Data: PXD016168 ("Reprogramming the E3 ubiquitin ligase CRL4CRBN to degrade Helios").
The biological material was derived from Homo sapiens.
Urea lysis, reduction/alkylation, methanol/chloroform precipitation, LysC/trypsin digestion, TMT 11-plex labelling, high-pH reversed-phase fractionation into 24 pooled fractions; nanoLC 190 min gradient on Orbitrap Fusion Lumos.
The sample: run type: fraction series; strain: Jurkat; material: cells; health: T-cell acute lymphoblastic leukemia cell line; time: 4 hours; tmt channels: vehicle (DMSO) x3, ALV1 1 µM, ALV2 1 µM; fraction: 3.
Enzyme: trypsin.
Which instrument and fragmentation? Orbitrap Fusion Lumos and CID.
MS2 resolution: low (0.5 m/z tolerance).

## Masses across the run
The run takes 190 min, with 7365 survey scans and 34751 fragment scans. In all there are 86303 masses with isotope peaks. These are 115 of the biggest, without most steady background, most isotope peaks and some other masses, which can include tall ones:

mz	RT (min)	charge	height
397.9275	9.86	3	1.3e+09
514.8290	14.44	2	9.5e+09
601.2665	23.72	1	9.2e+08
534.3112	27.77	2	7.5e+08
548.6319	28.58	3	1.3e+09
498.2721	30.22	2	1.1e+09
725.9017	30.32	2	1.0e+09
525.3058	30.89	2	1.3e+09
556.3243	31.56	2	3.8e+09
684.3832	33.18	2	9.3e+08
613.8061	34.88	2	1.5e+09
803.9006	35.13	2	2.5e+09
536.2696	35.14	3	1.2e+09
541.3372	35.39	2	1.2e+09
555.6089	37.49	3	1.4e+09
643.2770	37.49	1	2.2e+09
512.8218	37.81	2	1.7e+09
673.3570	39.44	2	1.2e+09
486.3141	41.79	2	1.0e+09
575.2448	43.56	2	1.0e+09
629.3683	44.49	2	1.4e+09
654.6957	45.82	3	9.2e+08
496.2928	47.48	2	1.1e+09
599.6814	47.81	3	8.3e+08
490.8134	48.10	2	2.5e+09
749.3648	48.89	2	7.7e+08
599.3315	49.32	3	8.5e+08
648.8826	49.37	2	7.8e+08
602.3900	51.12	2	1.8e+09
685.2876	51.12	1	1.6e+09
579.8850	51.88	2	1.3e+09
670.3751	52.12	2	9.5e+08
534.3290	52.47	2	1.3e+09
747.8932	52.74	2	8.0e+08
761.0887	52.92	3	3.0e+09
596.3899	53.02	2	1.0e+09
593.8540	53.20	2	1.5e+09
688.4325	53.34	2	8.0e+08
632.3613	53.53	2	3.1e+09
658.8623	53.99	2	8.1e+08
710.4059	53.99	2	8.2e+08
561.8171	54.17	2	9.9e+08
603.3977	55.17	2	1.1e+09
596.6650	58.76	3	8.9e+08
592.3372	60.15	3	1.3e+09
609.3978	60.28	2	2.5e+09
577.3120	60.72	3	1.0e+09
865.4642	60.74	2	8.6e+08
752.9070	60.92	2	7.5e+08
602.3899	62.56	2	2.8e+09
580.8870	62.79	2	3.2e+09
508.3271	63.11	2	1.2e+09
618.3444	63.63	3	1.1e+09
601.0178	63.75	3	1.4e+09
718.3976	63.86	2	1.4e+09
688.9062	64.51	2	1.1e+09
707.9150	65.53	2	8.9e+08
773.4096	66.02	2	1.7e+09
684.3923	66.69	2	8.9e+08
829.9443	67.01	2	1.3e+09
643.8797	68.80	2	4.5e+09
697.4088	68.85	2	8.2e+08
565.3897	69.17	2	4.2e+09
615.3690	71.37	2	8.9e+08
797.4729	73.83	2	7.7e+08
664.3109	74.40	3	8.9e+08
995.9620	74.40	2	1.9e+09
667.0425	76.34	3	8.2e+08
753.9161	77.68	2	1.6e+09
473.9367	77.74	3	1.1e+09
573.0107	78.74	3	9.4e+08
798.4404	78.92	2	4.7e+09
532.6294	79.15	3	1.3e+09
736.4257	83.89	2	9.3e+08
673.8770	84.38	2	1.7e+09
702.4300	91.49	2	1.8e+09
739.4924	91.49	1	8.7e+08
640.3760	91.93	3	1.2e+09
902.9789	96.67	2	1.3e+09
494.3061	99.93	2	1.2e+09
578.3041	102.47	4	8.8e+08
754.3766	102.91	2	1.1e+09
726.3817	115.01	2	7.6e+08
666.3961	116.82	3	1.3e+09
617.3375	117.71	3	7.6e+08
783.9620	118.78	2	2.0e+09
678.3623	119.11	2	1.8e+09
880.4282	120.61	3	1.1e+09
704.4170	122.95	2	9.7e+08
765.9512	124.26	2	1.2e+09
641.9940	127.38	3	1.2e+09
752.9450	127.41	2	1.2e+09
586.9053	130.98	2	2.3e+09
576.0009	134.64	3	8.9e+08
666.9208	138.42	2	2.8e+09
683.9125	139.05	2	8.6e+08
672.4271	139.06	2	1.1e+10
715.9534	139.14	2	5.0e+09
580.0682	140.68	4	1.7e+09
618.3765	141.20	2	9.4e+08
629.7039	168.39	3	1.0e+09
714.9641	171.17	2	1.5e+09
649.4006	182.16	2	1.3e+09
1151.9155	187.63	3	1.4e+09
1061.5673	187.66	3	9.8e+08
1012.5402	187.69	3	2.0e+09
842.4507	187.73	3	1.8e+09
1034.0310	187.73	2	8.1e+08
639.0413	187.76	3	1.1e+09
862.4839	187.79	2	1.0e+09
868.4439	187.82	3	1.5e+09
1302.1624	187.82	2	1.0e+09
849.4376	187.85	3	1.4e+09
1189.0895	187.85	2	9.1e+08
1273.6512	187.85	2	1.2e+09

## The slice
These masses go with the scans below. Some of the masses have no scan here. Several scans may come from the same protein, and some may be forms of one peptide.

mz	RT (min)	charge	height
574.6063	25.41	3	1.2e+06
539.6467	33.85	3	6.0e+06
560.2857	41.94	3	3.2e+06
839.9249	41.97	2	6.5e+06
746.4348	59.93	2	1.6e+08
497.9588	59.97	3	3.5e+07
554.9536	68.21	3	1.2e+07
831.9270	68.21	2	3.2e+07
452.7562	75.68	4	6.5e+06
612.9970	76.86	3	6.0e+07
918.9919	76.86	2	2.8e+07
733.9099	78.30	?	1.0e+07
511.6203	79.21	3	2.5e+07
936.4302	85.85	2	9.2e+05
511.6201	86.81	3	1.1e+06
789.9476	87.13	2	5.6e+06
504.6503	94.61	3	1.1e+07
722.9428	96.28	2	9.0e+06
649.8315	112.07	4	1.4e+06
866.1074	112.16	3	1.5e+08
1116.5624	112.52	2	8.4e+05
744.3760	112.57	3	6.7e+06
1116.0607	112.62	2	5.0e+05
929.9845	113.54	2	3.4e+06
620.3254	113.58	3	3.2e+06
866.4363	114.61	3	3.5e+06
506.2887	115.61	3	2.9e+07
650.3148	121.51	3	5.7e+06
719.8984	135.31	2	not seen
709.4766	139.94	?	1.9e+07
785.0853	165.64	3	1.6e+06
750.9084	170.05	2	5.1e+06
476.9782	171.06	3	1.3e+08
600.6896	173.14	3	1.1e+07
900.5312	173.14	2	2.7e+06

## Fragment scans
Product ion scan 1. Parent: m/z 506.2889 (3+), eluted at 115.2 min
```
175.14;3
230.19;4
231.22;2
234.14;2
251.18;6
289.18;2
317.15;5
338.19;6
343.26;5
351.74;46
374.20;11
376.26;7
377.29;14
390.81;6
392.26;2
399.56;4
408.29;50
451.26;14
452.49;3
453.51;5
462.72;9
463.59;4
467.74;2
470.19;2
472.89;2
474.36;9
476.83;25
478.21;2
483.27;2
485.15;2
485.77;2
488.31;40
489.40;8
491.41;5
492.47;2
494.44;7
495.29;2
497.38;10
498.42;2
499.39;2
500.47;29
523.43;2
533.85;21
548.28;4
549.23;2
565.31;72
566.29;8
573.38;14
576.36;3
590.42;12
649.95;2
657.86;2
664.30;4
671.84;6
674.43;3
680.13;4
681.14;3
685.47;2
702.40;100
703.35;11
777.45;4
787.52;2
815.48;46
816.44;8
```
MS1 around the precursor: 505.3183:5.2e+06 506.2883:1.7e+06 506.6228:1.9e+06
Putative peptide: [+229.1629]-LMVELHNLYR [99%]
Protein: Peptidase inhibitor 16 (PI16, Q6UXB8)
Fragment ions:
y_5 or b_4: 702.40
y_4: 565.31
y_6²⁺ or b_5²⁺: 408.29
y_6 or b_5: 815.48
y_5²⁺: 351.74
precursor-H2O³⁺: 500.47
b_6²⁺: 476.83
b_7²⁺: 533.85
y_3: 451.26
b_3: 573.38
b_8²⁺: 590.42
b_2: 474.36
y_4+i: 566.29
y_2: 338.19
b_9²⁺: 671.84
b_1: 343.26
y_4-NH3: 548.28
y_1: 175.14
y_4-NH3+i: 549.23

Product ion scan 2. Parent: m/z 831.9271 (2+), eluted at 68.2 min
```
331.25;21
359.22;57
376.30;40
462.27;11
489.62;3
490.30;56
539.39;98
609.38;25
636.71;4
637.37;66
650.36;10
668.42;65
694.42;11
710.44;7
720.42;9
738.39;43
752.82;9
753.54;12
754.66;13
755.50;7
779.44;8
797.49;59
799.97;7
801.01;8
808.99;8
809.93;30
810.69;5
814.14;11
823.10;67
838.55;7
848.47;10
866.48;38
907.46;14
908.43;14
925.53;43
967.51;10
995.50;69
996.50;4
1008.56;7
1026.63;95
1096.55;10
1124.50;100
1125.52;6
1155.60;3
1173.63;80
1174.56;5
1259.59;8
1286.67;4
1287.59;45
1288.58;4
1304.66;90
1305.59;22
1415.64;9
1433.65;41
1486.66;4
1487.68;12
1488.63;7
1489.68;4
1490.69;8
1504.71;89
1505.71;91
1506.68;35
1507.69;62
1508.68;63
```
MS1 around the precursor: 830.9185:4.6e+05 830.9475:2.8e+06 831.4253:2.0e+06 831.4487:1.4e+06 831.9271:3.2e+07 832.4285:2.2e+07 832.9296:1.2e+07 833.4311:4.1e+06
Putative peptide: [+229.1629]-EMFTQEEYK[+229.1629] [99%]
Protein: UPF0489 protein C5orf22 (C5orf22, Q49AR2)
Fragment ions:
b_7: 1124.50
y_2: 539.39
y_6: 1026.63
y_8: 1304.66
y_7: 1173.63
b_6: 995.50
precursor-H2O²⁺: 823.10
b_3: 637.37
y_3: 668.42
y_4: 797.49
b_1: 359.22
b_2: 490.30
b_8: 1287.59
b_4: 738.39
y_5: 925.53
y_1: 376.30
b_5: 866.48
a_3: 609.38
y_8+i: 1305.59
a_1: 331.25
y_5-NH3: 908.43
y_5-H2O: 907.46
a_2: 462.27
b_5-H2O: 848.47
y_3-H2O: 650.36
a_7: 1096.55
a_6: 967.51
b_4-H2O: 720.42
y_4-H2O: 779.44
a_8: 1259.59
y_6-H2O: 1008.56
a_4: 710.44
a_5: 838.55
b_7+i: 1125.52
y_7+i: 1174.56
b_6+i: 996.50
b_8+i: 1288.58
y_8-H2O: 1286.67
y_7-H2O: 1155.60

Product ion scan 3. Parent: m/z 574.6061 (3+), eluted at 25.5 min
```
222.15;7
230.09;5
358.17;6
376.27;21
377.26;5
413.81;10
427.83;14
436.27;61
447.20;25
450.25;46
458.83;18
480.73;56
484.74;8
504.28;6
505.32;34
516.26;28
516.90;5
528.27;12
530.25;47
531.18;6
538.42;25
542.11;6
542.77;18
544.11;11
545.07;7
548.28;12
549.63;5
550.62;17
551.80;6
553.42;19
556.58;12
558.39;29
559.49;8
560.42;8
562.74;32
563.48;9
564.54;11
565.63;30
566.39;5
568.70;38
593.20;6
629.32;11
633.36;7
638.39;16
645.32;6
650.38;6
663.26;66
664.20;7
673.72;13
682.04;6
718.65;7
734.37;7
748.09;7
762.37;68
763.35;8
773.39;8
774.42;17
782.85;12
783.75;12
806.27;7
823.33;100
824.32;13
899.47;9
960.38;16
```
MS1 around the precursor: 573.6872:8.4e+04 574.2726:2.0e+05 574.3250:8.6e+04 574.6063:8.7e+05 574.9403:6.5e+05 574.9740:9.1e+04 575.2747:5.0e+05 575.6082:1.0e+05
Putative peptide: [+229.1629]-QFAWHC[+57.0215]SESGQR [99%]
Protein: WD repeat and FYVE domain-containing protein 2 (WDFY2, Q96P53)
Fragment ions:
y_7: 823.33
b_4: 762.37
y_6: 663.26
y_8²⁺: 480.73
b_6²⁺: 530.25
b_5²⁺: 450.25
precursor-H2O³⁺: 568.70
b_2: 505.32
b_3-H2O: 558.39
y_4: 447.20
b_11²⁺: 774.42
y_8: 960.38
b_8²⁺: 638.39
y_7+i: 824.32
a_3: 548.28
b_8-H2O²⁺: 629.32
b_5: 899.47
b_4+i: 763.35
b_3-H2O+i: 559.49
y_6+i: 664.20
a_4: 734.37
y_7-NH3: 806.27
y_6-H2O: 645.32
b_9²⁺: 682.04
b_1: 358.17

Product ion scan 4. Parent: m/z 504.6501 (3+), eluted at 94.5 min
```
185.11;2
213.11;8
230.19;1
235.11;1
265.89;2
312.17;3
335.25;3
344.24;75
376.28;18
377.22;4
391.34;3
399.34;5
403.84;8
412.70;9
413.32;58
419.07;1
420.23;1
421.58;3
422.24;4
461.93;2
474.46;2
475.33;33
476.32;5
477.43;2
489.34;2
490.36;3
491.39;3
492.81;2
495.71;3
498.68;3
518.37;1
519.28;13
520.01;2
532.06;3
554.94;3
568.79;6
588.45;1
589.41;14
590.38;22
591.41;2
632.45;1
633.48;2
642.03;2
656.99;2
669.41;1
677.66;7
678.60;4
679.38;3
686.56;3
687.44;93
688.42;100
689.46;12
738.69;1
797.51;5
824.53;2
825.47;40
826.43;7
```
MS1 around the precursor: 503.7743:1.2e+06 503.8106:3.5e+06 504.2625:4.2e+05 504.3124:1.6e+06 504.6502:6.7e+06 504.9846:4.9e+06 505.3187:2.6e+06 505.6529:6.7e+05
Putative peptide: [+229.1629]-FVLVHPDVK[+229.1629] [99%]
Protein: Crooked neck-like protein 1 (CRNKL1, Q9BZJ0)
Fragment ions:
b_4: 688.42
y_4: 687.44
y_4²⁺: 344.24
b_5: 825.47
y_2: 475.33
y_3: 590.38
y_1: 376.28
b_3: 589.41
b_7²⁺ or y_7²⁺: 519.28
b_4+i: 689.46
y_5²⁺: 412.70
y_5-H2O²⁺: 403.84
b_5+i: 826.43
y_5: 824.53
b_6²⁺: 461.93
y_3+i: 591.41

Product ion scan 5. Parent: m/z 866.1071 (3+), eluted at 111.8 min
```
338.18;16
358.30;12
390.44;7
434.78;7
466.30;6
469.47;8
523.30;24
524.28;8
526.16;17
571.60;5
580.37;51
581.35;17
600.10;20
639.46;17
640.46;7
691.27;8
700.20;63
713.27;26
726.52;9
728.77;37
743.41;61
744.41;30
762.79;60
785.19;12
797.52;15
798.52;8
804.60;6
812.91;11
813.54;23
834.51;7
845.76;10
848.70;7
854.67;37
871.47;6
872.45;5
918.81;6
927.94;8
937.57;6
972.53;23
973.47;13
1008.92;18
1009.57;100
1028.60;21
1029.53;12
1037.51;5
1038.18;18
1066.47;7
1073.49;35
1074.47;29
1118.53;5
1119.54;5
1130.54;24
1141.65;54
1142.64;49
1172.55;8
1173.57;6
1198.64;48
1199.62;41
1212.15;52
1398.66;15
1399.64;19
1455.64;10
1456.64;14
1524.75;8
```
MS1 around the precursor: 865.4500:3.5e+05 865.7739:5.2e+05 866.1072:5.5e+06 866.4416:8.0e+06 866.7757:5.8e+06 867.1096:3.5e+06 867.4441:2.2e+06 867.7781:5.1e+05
Putative peptide: [+229.1629]-QPALSAAC[+57.0215]LGPEVTTQYGGQYR [99%]
Protein: Acylamino-acid-releasing enzyme (APEH, P13798)
Fragment ions:
y_12²⁺: 700.20
y_6: 743.41
b_13²⁺: 762.79
b_9: 1141.65
y_5: 580.37
b_9+i: 1142.64
b_10: 1198.64
b_10+i: 1199.62
y_13²⁺: 728.77
b_15-H2O²⁺: 854.67
y_9: 1073.49
y_6+i: 744.41
y_9+i: 1074.47
b_12²⁺: 713.27
y_4: 523.30
b_20²⁺: 1130.54
y_8: 972.53
b_8: 1028.60
b_10²⁺: 600.10
b_17²⁺: 1008.92
y_5+i: 581.35
b_4: 639.46
y_2: 338.18
y_12: 1398.66
b_6: 797.52
y_8+i: 973.47
y_14²⁺: 785.19
b_1: 358.30
b_8+i: 1029.53
b_14²⁺: 812.91
y_13: 1455.64
b_5: 726.52
y_4+i: 524.28
b_6+i: 798.52
y_10: 1172.55
b_7²⁺: 434.78
b_4+i: 640.46
y_7: 871.47
y_3: 466.30
y_10+i: 1173.57
b_18²⁺: 1037.51

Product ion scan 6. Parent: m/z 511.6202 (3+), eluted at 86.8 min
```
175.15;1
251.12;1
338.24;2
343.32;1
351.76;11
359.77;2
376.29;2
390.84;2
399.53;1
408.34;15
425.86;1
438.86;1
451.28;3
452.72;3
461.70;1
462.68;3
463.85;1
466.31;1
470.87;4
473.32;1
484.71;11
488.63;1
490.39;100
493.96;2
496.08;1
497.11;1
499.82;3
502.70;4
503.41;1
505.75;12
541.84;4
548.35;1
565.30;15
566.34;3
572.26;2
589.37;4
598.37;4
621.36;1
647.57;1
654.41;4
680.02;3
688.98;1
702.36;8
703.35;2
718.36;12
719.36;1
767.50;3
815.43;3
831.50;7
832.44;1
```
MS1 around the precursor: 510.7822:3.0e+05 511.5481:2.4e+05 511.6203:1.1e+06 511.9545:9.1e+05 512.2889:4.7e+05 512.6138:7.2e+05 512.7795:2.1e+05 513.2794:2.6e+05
Relative to scan 1, this peptide measures about 15.99 Da heavier. Recurring here: scan 1's y_3, y_4 and y_5²⁺. Shifted by that mass, divided by the ion's charge: scan 1's b_2 to 490.39, b_3 to 589.37, b_6²⁺ to 484.71, b_7²⁺ to 541.84, b_8²⁺ to 598.37.
Putative peptide: [+229.1629]-LM[+15.9949]VELHNLYR [99%]
Protein: Peptidase inhibitor 16 (PI16, Q6UXB8)
Fragment ions:
b_2: 490.39
y_4: 565.30
y_6²⁺: 408.34
precursor-H2O³⁺: 505.75
b_4: 718.36
b_6²⁺: 484.71
y_5²⁺: 351.76
y_5: 702.36
b_5: 831.50
b_7²⁺: 541.84
b_8²⁺: 598.37
b_3: 589.37
y_3: 451.28
y_4+i: 566.34
y_6: 815.43
b_9²⁺: 680.02
y_5+i: 703.35
b_4+i: 719.36
b_5+i: 832.44

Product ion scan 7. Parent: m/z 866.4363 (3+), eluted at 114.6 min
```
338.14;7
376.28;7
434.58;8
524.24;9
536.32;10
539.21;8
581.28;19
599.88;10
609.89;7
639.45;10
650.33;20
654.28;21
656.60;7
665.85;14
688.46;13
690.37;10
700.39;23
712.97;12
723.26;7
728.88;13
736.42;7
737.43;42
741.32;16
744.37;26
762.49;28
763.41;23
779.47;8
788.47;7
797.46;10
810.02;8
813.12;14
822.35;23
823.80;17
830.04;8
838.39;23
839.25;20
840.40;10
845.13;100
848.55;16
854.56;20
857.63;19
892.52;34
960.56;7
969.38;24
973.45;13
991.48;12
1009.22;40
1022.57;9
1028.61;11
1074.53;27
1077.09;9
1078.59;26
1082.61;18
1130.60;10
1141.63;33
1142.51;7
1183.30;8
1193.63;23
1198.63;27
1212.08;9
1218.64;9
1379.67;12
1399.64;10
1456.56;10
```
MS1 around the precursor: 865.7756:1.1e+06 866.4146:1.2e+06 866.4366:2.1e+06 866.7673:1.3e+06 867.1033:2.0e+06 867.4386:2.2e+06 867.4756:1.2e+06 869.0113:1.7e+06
Against scan 5, the neutral mass is about 0.99 Da heavier. The peaks in common include scan 5's b_12²⁺, b_13²⁺, b_14²⁺, b_17²⁺, b_20²⁺, y_2, y_12²⁺ and y_13²⁺.
Putative peptide: [+229.1629]-QPALSAAC[+57.0215]LGPEVTTQYGGQ[+0.9840]YR [95%]
Protein: Acylamino-acid-releasing enzyme (APEH, P13798)
Fragment ions:
b_17²⁺: 1009.22
b_9: 1141.63
b_13²⁺: 762.49
b_10: 1198.63
y_9: 1074.53
y_6: 744.37
y_12²⁺: 700.39
b_15-H2O²⁺: 854.56
y_5: 581.28
b_14²⁺: 813.12
y_13²⁺: 728.88
y_8: 973.45
b_12²⁺: 712.97
b_8 or b_18-H2O²⁺: 1028.61
b_6: 797.46
y_13: 1456.56
b_20²⁺: 1130.60
y_12: 1399.64
b_4: 639.45
y_4: 524.24
b_21²⁺: 1212.08
b_6-H2O: 779.47
y_2: 338.14
b_9+i: 1142.51

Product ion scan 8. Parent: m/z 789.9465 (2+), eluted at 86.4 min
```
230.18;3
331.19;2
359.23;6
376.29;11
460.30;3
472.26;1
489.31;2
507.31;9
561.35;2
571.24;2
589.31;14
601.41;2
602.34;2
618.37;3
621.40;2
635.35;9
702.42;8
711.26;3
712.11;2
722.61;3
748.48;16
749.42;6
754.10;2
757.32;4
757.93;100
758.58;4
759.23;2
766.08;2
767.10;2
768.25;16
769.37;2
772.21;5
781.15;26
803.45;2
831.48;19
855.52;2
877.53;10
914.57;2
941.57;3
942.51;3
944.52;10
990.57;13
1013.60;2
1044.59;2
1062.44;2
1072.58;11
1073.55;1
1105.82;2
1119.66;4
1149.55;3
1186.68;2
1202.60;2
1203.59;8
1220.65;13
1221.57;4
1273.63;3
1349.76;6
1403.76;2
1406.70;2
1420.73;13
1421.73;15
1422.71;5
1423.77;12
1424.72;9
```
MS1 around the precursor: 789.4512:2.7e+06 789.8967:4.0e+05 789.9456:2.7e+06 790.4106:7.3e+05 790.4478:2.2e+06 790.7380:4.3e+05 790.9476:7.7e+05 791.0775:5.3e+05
Putative peptide: [+229.1629]-ETELELQMK[+229.1629] [99%]
Protein: WD repeat-containing protein 75 (WDR75, Q8IWA0)
Fragment ions:
precursor-H2O²⁺: 781.15
b_5: 831.48
y_4: 748.48
b_3: 589.31
y_6: 990.57
y_8: 1220.65
b_7: 1072.58
y_1: 376.29
b_6: 944.52
y_5: 877.53
y_2: 507.31
y_3: 635.35
b_4: 702.42
b_8: 1203.59
y_4+i: 749.42
y_8+i: 1221.57
y_7: 1119.66
y_3-NH3: 618.37
b_2: 460.30
b_8-NH3: 1186.68
a_1: 331.19
a_3: 561.35
b_7+i: 1073.55

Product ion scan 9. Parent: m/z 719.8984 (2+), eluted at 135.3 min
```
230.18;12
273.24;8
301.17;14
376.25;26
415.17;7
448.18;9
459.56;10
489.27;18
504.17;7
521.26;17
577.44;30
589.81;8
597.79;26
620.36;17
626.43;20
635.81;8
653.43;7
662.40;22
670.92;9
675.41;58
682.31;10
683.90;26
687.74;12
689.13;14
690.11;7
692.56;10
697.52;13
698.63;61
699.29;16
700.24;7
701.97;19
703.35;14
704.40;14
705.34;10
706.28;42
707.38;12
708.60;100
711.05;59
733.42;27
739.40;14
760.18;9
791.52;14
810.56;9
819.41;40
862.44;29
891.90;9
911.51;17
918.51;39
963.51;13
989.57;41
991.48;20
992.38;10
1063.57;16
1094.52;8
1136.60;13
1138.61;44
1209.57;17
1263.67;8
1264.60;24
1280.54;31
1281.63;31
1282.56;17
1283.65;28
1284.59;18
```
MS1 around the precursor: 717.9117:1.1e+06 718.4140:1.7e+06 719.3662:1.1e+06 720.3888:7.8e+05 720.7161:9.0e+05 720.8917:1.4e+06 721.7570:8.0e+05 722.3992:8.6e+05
Putative peptide: [+229.1629]-AFEELVAFQR [99%]
Protein: DNA replication licensing factor MCM3 (MCM3, P25205)
Fragment ions:
precursor-H2O²⁺: 711.05
y_9: 1138.61
b_4: 706.28
b_7: 989.57
b_5: 819.41
b_6: 918.51
b_3: 577.44
y_7: 862.44
y_6: 733.42
b_9: 1264.60
y_8: 991.48
y_4: 521.26
y_5: 620.36
b_1: 301.17
b_8: 1136.60
b_4+i: 707.38
y_8+i: 992.38
b_2: 448.18
a_1: 273.24
y_4-NH3: 504.17

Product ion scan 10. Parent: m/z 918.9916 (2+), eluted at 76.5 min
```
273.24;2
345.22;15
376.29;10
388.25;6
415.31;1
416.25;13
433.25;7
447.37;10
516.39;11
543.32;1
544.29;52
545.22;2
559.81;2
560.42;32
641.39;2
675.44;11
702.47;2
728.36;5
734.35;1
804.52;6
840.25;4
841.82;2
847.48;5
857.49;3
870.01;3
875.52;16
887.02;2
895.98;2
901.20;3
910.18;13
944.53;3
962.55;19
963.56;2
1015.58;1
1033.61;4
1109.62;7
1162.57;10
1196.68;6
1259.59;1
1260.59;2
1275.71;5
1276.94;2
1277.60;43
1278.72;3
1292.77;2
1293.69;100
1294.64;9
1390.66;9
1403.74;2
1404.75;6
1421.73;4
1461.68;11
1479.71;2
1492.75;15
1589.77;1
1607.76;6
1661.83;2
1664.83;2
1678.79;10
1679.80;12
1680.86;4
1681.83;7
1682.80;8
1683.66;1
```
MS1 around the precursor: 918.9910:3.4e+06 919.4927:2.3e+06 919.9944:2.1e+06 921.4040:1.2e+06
Putative peptide: [+229.1629]-DAQPSFSAEDIAK[+229.1629] [99%]
Protein: DNA replication licensing factor MCM3 (MCM3, P25205)
Fragment ions:
y_10: 1293.69
b_3: 544.29
b_10: 1277.60
y_3: 560.42
y_7: 962.55
y_6: 875.52
b_1: 345.22
y_12: 1492.75
precursor-H2O²⁺: 910.18
b_2: 416.25
a_3: 516.39
b_12: 1461.68
y_4: 675.44
y_1: 376.29
y_2: 447.37
b_9: 1162.57
y_10+i: 1294.64
b_11: 1390.66
y_8: 1109.62
y_11-NH3: 1404.75
y_5: 804.52
y_9: 1196.68
a_2: 388.25
y_10-H2O: 1275.71
b_5: 728.36
a_6: 847.48
b_8: 1033.61
y_11: 1421.73
b_10+i: 1278.72
y_11-H2O²⁺: 702.47
b_4: 641.39
y_11-H2O: 1403.74
y_7+i: 963.56
b_10-NH3: 1260.59
b_3+i: 545.22
b_10-H2O: 1259.59

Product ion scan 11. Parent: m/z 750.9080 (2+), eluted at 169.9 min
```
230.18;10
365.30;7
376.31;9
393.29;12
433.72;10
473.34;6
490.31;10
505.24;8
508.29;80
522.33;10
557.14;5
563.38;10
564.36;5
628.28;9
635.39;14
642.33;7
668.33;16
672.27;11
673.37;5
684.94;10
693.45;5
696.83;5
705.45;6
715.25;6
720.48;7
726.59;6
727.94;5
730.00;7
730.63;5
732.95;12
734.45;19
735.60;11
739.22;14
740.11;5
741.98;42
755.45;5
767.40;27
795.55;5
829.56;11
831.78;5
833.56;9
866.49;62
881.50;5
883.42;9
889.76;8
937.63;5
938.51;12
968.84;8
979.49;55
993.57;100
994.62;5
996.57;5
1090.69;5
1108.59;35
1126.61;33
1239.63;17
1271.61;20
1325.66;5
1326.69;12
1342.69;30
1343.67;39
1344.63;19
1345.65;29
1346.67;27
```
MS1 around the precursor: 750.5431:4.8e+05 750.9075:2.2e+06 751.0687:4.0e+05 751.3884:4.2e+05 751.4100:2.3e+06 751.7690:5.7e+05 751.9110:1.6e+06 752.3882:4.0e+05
Putative peptide: [+229.1629]-YDC[+57.0215]VVLFLSR [99%]
Protein: Histone-lysine N-methyltransferase EHMT1 (EHMT1, Q9H9B1)
Fragment ions:
y_8: 993.57
b_2: 508.29
b_5: 866.49
b_6: 979.49
precursor-H2O²⁺: 741.98
y_9: 1108.59
b_7: 1126.61
b_4: 767.40
y_6: 734.45
b_8: 1239.63
b_3: 668.33
y_5: 635.39
b_1: 393.29
b_9: 1326.69
y_6+i: 735.60
y_4: 522.33
b_2-H2O: 490.31
y_7: 833.56
y_4-NH3: 505.24
a_1: 365.30
y_8+i: 994.62
y_9-H2O: 1090.69

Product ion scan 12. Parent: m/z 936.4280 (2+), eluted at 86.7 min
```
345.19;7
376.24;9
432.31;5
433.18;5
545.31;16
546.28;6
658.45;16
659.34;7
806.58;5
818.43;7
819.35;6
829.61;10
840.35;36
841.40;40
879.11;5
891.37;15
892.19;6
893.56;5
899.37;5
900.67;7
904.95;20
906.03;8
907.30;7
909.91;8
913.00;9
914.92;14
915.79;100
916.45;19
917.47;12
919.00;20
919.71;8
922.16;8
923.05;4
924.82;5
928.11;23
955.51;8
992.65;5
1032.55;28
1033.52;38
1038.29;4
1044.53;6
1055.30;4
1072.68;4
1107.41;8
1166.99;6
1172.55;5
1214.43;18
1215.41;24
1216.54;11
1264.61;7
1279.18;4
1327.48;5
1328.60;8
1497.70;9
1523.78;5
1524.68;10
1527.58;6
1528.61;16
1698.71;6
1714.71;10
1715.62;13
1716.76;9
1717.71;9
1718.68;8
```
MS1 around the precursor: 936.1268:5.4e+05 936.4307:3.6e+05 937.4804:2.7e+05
Putative peptide: [+229.1629]-DSLIC[+57.0215]VDC[+57.0215]AMESSR [99%]
Protein: Ubl carboxyl-terminal hydrolase 18 (USP18, Q9UMW8)
Fragment ions:
y_7: 840.35
b_7: 1032.55
y_10: 1214.43
b_3: 545.31
b_4: 658.45
b_6: 917.47
y_8: 955.51
b_4+i: 659.34
b_1: 345.19
b_5: 818.43
y_13: 1527.58
b_3+i: 546.28
b_2: 432.31
b_6-H2O: 899.37
b_11: 1523.78
y_11: 1327.48

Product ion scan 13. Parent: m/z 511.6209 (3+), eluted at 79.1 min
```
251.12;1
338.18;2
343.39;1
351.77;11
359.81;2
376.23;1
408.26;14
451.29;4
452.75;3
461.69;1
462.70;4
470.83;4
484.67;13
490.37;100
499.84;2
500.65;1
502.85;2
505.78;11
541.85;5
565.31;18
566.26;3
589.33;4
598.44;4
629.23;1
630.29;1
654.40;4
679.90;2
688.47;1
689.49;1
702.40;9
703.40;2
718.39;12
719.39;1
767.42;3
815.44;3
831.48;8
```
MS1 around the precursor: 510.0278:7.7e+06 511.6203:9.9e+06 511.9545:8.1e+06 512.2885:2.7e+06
Same precursor as scan 6, but 8 min earlier. Shared peaks include that scan's b_7²⁺, b_8²⁺, y_3, y_4, y_5, y_5²⁺, y_6 and y_6²⁺.
Putative peptide: [+229.1629]-LM[+15.9949]VELHNLYR [99%]
Protein: Peptidase inhibitor 16 (PI16, Q6UXB8)
Fragment ions:
b_2: 490.37
y_4: 565.31
y_6²⁺: 408.26
b_6²⁺: 484.67
b_4: 718.39
precursor-H2O³⁺: 505.78
y_5²⁺: 351.77
y_5: 702.40
b_5: 831.48
b_7²⁺: 541.85
b_8²⁺: 598.44
b_3: 589.33
y_3: 451.29
y_6: 815.44
y_4+i: 566.26
y_5+i: 703.40
b_4+i: 719.39

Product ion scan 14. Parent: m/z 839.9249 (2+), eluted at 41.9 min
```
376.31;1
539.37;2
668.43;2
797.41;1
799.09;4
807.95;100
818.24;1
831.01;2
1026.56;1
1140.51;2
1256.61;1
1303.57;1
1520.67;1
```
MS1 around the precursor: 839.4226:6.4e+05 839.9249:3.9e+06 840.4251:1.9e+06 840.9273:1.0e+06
Compared with scan 2, this peptide measures about 16.00 Da heavier. Shared peaks include scan 2's y_1, y_2, y_3, y_4 and y_6. Shifted by that mass: scan 2's b_7 to 1140.51, b_8 to 1303.57.
Putative peptide: [+229.1629]-EM[+15.9949]FTQEEYK[+229.1629] [90%]
Protein: UPF0489 protein C5orf22 (C5orf22, Q49AR2)
Fragment ions:
y_2: 539.37
precursor-H2O²⁺: 831.01
b_7: 1140.51
y_3: 668.43
y_1: 376.31
y_6: 1026.56
y_4: 797.41
b_8: 1303.57

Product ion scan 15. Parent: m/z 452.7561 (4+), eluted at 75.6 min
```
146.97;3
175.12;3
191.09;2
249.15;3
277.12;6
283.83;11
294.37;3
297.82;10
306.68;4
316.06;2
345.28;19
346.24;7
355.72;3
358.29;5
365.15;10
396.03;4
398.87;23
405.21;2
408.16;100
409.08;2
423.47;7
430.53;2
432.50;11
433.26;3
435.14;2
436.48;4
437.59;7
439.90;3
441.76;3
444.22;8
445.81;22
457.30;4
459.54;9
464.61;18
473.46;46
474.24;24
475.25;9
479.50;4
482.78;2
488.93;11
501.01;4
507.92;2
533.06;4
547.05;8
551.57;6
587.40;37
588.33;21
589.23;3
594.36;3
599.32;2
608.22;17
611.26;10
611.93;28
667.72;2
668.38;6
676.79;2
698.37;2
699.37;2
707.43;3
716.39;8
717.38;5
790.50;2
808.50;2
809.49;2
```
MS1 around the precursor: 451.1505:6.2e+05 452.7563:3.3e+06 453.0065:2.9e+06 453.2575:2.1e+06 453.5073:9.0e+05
Putative peptide: [+229.1629]-QVHLTHFELEGLR [99%]
Protein: Lysine-specific demethylase 2A (KDM2A, Q9Y2K7)
Fragment ions:
b_8³⁺: 408.16
b_6²⁺: 473.46
y_5: 587.40
y_3: 345.28
y_10²⁺: 608.22
y_7²⁺: 432.50
b_10³⁺: 488.93
b_8²⁺: 611.26
b_3²⁺: 297.82
b_7³⁺: 365.15
y_6: 716.39
b_1: 358.29
y_8²⁺: 501.01
b_3: 594.36
y_1: 175.12
b_4: 707.43
b_5: 808.50
b_5-H2O: 790.50

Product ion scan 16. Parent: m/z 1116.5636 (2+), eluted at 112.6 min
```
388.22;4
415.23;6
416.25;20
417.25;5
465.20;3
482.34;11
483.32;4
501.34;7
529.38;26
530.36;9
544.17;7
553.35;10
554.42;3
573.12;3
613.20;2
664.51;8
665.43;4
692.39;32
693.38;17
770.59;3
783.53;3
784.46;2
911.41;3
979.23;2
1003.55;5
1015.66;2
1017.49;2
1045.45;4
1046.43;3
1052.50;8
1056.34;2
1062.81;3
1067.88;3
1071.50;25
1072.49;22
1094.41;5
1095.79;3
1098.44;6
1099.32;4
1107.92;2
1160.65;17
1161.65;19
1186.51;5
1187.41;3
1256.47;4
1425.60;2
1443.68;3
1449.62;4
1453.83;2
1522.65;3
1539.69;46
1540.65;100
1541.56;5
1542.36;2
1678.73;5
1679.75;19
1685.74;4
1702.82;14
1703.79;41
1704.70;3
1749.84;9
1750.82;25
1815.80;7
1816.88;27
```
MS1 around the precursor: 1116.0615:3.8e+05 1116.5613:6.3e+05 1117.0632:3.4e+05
Putative peptide: [+229.1629]-WIYPQQDC[+57.0215]QTEAPPLR selected as M+1 [98%]
Protein: BAG family molecular chaperone regulator 4 (BAG4, O95429)
Fragment ions:
y_13: 1539.69
b_3: 692.39
b_2: 529.38
y_9: 1071.50
y_9+i: 1072.49
b_1: 416.25
b_3+i: 693.38
b_7: 1160.65
y_14: 1702.82
y_4: 482.34
y_5: 553.35
b_12: 1749.84
b_2+i: 530.36
y_15: 1815.80
a_2: 501.34
b_11: 1678.73
y_10: 1186.51
b_1+i: 417.25
y_14-NH3: 1685.74
y_4+i: 483.32
a_1: 388.22
b_6: 1045.45
y_13-NH3: 1522.65
y_10+i: 1187.41
y_5+i: 554.42
y_7: 783.53
b_6+i: 1046.43
y_4-NH3: 465.20
y_13²⁺: 770.59
y_8: 911.41
a_6: 1017.49
y_12-NH3: 1425.60

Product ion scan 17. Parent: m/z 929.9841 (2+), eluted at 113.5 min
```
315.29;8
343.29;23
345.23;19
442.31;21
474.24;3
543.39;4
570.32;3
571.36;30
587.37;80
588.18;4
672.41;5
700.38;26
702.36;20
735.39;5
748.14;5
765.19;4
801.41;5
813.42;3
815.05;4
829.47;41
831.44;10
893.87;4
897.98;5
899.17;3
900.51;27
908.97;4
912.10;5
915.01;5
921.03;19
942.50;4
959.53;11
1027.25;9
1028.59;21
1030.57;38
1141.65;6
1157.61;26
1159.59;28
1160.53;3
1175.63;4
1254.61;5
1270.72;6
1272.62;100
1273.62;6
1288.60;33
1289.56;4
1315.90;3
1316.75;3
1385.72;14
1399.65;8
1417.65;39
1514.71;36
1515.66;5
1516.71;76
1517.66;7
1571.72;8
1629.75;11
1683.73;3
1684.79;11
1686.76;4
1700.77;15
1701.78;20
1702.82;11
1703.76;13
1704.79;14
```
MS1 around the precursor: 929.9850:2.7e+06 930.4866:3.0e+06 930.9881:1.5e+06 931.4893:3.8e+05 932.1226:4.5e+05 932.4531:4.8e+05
Putative peptide: [+229.1629]-IVEEEAQEDLEGLR [99%]
Protein: Apolipoprotein B receptor (APOBR, Q0VD83)
Fragment ions:
b_9: 1272.62
y_5: 587.37
y_13: 1516.71
b_5: 829.47
y_12: 1417.65
y_9: 1030.57
b_11: 1514.71
y_11: 1288.60
b_3: 571.36
y_10: 1159.59
b_6: 900.51
b_4: 700.38
b_8: 1157.61
b_1: 343.29
b_7: 1028.59
b_2: 442.31
y_6: 702.36
precursor-H2O²⁺: 921.03
y_3: 345.23
b_10: 1385.72
b_13: 1684.79
y_8: 959.53
y_7: 831.44
b_12: 1571.72
a_1: 315.29
y_12-H2O: 1399.65
y_13+i: 1517.66
y_11-H2O: 1270.72
b_9+i: 1273.62
y_10-H2O: 1141.65
b_9-H2O: 1254.61
a_4: 672.41
a_5: 801.41
b_11+i: 1515.66
y_5+i: 588.18
y_11+i: 1289.56
a_3: 543.39
y_8-NH3: 942.50
y_4: 474.24
y_10+i: 1160.53
y_5-NH3: 570.32
y_7-H2O: 813.42

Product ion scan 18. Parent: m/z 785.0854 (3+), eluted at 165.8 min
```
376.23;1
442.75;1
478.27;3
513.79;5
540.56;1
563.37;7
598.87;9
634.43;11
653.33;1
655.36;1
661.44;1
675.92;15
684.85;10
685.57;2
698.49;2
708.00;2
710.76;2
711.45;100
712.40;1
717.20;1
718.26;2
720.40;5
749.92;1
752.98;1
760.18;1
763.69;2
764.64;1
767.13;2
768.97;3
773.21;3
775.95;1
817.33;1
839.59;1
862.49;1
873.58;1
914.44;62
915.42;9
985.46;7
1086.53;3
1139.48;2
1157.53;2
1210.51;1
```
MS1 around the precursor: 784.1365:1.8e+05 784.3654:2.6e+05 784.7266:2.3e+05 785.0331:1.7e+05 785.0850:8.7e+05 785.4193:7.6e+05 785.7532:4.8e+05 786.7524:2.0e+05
Putative peptide: [+229.1629]-AVEAAAAAAAVAATAPGPEMVER [90%]
Protein: Isoform 2 of N-lysine methyltransferase KMT5A (KMT5A, Q9NQR1-2)
Fragment ions:
b_15-H2O²⁺: 711.45
y_8: 914.44
b_14-H2O²⁺: 675.92
b_13²⁺: 634.43
b_14²⁺: 684.85
b_12²⁺: 598.87
y_8+i: 915.42
y_9: 985.46
b_11²⁺: 563.37
b_10²⁺: 513.79
b_15²⁺: 720.40
y_10: 1086.53
b_9²⁺: 478.27
b_16²⁺: 768.97
y_11-H2O: 1139.48

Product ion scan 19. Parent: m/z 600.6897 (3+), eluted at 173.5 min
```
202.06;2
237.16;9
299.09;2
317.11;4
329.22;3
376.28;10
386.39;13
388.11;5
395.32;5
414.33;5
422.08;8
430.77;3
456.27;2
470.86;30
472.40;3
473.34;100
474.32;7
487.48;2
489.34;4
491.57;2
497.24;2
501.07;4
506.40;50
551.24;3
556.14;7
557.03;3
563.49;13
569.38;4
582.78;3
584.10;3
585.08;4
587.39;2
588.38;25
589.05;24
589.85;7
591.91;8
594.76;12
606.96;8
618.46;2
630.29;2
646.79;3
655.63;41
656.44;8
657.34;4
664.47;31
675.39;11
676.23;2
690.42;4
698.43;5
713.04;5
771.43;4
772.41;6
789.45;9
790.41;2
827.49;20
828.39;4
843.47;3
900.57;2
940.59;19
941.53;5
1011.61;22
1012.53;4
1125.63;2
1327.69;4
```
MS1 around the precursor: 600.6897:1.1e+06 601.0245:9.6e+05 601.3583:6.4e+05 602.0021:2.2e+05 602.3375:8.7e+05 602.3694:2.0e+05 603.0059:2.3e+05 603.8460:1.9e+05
Putative peptide: [+229.1629]-ILLEELANSDPK[+229.1629] [99%]
Protein: Lysine-specific demethylase 2A (KDM2A, Q9Y2K7)
Fragment ions:
y_2: 473.34
b_7²⁺: 506.40
b_10-H2O²⁺: 655.63
b_10²⁺: 664.47
b_6²⁺: 470.86
y_3: 588.38
b_7: 1011.61
b_5: 827.49
b_6: 940.59
y_5-H2O²⁺: 386.39
b_8²⁺: 563.49
precursor-H2O³⁺: 594.76
y_4: 675.39
y_1: 376.28
y_2²⁺: 237.16
y_5: 789.45
b_9²⁺: 606.96
y_2+i: 474.32
y_5-NH3: 772.41
b_11²⁺: 713.04
b_4: 698.43
y_5²⁺: 395.32
b_6+i: 941.53
b_7+i: 1012.53
b_10: 1327.69
b_5+i: 828.39
b_3: 569.38
y_5-H2O: 771.43
y_6-NH3: 843.47
y_6²⁺: 430.77
b_8: 1125.63
y_4+i: 676.23
y_5+i: 790.41

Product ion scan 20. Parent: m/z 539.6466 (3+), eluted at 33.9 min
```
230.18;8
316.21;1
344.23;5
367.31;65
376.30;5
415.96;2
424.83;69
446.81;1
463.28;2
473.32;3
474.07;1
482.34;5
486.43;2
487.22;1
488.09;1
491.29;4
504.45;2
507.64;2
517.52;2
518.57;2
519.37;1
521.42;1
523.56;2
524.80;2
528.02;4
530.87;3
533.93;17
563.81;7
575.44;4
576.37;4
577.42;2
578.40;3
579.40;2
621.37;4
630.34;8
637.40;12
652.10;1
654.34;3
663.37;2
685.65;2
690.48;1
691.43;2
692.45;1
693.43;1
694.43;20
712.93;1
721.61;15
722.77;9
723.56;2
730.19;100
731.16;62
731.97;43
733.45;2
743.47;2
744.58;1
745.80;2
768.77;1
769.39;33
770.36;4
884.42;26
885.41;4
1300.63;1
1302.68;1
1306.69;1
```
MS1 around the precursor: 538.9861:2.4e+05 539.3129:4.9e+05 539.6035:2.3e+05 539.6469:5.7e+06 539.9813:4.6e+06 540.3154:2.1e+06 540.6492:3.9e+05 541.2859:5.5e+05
Putative peptide: [+229.1629]-NFYDDK[+229.1629]K[+229.1629] [99%]
Protein: WD repeat-containing protein 75 (WDR75, Q8IWA0)
Fragment ions:
y_3²⁺: 424.83
y_2²⁺: 367.31
b_4: 769.39
b_5: 884.42
precursor-H2O³⁺: 533.93
y_6²⁺: 637.40
y_5²⁺: 563.81
y_1: 376.30
y_4²⁺: 482.34
b_1: 344.23
b_2: 491.29
b_4+i: 770.36
b_6²⁺: 621.37
b_5+i: 885.41
b_3: 654.34
a_2: 463.28

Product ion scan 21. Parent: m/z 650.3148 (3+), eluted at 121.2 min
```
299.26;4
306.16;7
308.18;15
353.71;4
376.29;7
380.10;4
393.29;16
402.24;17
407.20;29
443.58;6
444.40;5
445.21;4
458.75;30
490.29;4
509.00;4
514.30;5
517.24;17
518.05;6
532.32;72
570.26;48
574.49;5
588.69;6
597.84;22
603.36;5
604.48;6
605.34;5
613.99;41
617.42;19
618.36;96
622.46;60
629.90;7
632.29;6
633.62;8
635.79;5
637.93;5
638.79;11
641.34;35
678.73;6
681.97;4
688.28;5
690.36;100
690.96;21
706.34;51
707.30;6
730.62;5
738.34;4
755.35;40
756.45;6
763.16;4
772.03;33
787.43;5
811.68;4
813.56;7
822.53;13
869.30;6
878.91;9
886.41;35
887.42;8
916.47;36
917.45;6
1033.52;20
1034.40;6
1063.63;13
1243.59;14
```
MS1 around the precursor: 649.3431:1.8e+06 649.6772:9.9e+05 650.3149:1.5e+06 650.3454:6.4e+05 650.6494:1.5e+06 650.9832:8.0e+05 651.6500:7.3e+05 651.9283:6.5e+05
Putative peptide: [+229.1629]-SQC[+57.0215]TPLFMNAYTMR [99%]
Protein: Methylthioribulose-1-phosphate dehydratase (APIP, Q96GX9)
Fragment ions:
b_10²⁺: 690.36
b_7²⁺: 532.32
y_10²⁺: 622.46
b_4: 706.34
y_4: 570.26
y_6: 755.35
b_6: 916.47
y_5: 641.34
y_7: 886.41
b_11²⁺: 772.03
b_6²⁺: 458.75
y_3: 407.20
b_8²⁺: 597.84
y_8: 1033.52
b_5²⁺: 402.24
y_8²⁺: 517.24
y_10: 1243.59
b_7: 1063.63
b_12²⁺: 822.53
b_13-H2O²⁺: 878.91
y_7+i: 887.42
y_2: 306.16
b_4+i: 707.30
y_6+i: 756.45
y_8+i: 1034.40
b_6+i: 917.45
b_4-H2O: 688.28
y_6-NH3: 738.34

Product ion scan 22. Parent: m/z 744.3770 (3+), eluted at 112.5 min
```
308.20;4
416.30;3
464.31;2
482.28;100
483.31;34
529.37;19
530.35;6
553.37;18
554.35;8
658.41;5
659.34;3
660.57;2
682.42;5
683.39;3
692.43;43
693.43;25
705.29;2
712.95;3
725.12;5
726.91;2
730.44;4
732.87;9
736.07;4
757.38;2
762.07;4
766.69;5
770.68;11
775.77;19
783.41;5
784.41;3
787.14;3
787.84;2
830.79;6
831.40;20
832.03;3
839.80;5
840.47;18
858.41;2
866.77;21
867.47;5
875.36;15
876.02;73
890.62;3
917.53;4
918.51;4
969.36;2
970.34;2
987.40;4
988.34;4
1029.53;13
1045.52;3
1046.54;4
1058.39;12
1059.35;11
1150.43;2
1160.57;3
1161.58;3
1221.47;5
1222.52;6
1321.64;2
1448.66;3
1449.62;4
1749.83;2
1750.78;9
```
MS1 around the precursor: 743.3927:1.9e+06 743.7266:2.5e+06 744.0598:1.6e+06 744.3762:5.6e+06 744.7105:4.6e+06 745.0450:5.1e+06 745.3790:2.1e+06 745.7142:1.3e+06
Putative peptide: [+229.1629]-WIYPQQDC[+57.0215]QTEAPPLR [99%]
Protein: BAG family molecular chaperone regulator 4 (BAG4, O95429)
Fragment ions:
y_4: 482.28
b_3: 692.43
y_4+i: 483.31
b_3+i: 693.43
b_12-H2O²⁺: 866.77
b_2: 529.37
b_10²⁺: 775.77
y_5: 553.37
b_12²⁺: 875.36
y_13²⁺: 770.68
y_5+i: 554.35
b_2+i: 530.35
y_6: 682.42
y_7: 783.41
b_9²⁺: 725.12
b_5: 917.53
b_6: 1045.52
b_1: 416.30
y_6+i: 683.39
y_12-H2O²⁺: 712.95
y_7+i: 784.41
b_9: 1448.66
b_7: 1160.57
b_12: 1749.83
y_4-H2O: 464.31

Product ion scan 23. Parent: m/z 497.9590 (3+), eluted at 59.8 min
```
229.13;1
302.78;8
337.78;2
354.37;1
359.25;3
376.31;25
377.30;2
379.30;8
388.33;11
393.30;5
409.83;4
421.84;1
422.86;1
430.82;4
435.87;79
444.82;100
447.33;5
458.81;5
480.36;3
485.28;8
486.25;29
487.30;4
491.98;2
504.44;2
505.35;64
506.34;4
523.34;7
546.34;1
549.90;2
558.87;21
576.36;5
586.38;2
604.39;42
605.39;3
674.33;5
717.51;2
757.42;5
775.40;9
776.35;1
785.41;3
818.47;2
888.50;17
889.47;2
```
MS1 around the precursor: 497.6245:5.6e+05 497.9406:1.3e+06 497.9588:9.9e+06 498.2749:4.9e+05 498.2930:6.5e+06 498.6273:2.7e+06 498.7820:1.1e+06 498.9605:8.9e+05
Putative peptide: [+229.1629]-GC[+57.0215]VQTLVEK[+229.1629] [99%]
Protein: Transportin-3 (TNPO3, Q9Y5L0)
Fragment ions:
b_6²⁺: 444.82
b_6-H2O²⁺: 435.87
y_2: 505.35
y_3: 604.39
y_1: 376.31
b_8²⁺: 558.87
b_6: 888.50
b_5²⁺: 388.33
b_5: 775.40
y_3²⁺: 302.78
b_7-H2O²⁺: 485.28
b_5-H2O²⁺: 379.30
y_7²⁺: 523.34
b_2: 447.33
b_4: 674.33
b_5-H2O: 757.42
y_2+i: 506.34
y_5²⁺: 409.83
y_3+i: 605.39
b_8-H2O²⁺: 549.90
b_6+i: 889.47
y_4: 717.51
y_1+i: 377.30
b_5+i: 776.35
b_3: 546.34

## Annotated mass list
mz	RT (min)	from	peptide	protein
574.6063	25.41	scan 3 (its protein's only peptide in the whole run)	[+229.1629]-QFAWHC[+57.0215]SESGQR	WDFY2 (rests on one peptide)
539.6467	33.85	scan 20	[+229.1629]-NFYDDK[+229.1629]K[+229.1629]	WDR75
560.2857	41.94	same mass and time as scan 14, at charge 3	[+229.1629]-EM[+15.9949]FTQEEYK[+229.1629]	C5orf22
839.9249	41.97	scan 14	[+229.1629]-EM[+15.9949]FTQEEYK[+229.1629]	C5orf22
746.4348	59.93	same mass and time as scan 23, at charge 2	[+229.1629]-GC[+57.0215]VQTLVEK[+229.1629]	TNPO3
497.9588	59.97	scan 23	[+229.1629]-GC[+57.0215]VQTLVEK[+229.1629]	TNPO3
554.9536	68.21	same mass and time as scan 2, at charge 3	[+229.1629]-EMFTQEEYK[+229.1629]	C5orf22
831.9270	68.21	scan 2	[+229.1629]-EMFTQEEYK[+229.1629]	C5orf22
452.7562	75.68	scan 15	[+229.1629]-QVHLTHFELEGLR	KDM2A
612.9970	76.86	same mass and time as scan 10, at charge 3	[+229.1629]-DAQPSFSAEDIAK[+229.1629]	MCM3
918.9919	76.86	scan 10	[+229.1629]-DAQPSFSAEDIAK[+229.1629]	MCM3
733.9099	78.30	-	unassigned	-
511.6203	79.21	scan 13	[+229.1629]-LM[+15.9949]VELHNLYR	PI16
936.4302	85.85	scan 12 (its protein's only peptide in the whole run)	[+229.1629]-DSLIC[+57.0215]VDC[+57.0215]AMESSR	USP18 (rests on one peptide)
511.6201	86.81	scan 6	[+229.1629]-LM[+15.9949]VELHNLYR	PI16
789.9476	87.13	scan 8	[+229.1629]-ETELELQMK[+229.1629]	WDR75
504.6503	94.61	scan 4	[+229.1629]-FVLVHPDVK[+229.1629]	CRNKL1
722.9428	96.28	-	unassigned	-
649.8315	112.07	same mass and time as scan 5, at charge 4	[+229.1629]-QPALSAAC[+57.0215]LGPEVTTQYGGQYR	APEH
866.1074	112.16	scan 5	[+229.1629]-QPALSAAC[+57.0215]LGPEVTTQYGGQYR	APEH
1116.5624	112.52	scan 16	[+229.1629]-WIYPQQDC[+57.0215]QTEAPPLR selected as M+1	BAG4
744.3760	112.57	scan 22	[+229.1629]-WIYPQQDC[+57.0215]QTEAPPLR	BAG4
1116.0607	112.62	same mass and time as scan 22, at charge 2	[+229.1629]-WIYPQQDC[+57.0215]QTEAPPLR	BAG4
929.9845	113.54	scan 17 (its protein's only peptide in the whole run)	[+229.1629]-IVEEEAQEDLEGLR	APOBR (rests on one peptide)
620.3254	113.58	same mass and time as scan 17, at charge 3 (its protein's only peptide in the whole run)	[+229.1629]-IVEEEAQEDLEGLR	APOBR (rests on one peptide)
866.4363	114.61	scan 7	[+229.1629]-QPALSAAC[+57.0215]LGPEVTTQYGGQ[+0.9840]YR	APEH
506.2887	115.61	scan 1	[+229.1629]-LMVELHNLYR	PI16
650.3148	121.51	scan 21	[+229.1629]-SQC[+57.0215]TPLFMNAYTMR	APIP
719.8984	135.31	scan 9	[+229.1629]-AFEELVAFQR	MCM3
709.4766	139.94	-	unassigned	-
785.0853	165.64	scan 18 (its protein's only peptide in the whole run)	[+229.1629]-AVEAAAAAAAVAATAPGPEMVER	KMT5A (rests on one peptide)
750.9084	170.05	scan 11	[+229.1629]-YDC[+57.0215]VVLFLSR	EHMT1
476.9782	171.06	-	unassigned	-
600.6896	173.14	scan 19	[+229.1629]-ILLEELANSDPK[+229.1629]	KDM2A
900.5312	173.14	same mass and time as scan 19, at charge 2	[+229.1629]-ILLEELANSDPK[+229.1629]	KDM2A

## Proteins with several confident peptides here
- Scans 8 and 20: 2 peptides of WD repeat-containing protein 75 (WDR75, Q8IWA0). These scans cover residues 232-238 and 412-420 of its 830 residues.
- Scans 9 and 10: 2 peptides of DNA replication licensing factor MCM3 (MCM3, P25205). These scans cover residues 69-78 and 271-283 of its 808 residues.
- Scans 15 and 19: 2 peptides of Lysine-specific demethylase 2A (KDM2A, Q9Y2K7). These scans cover residues 450-462 and 494-505 of its 1162 residues.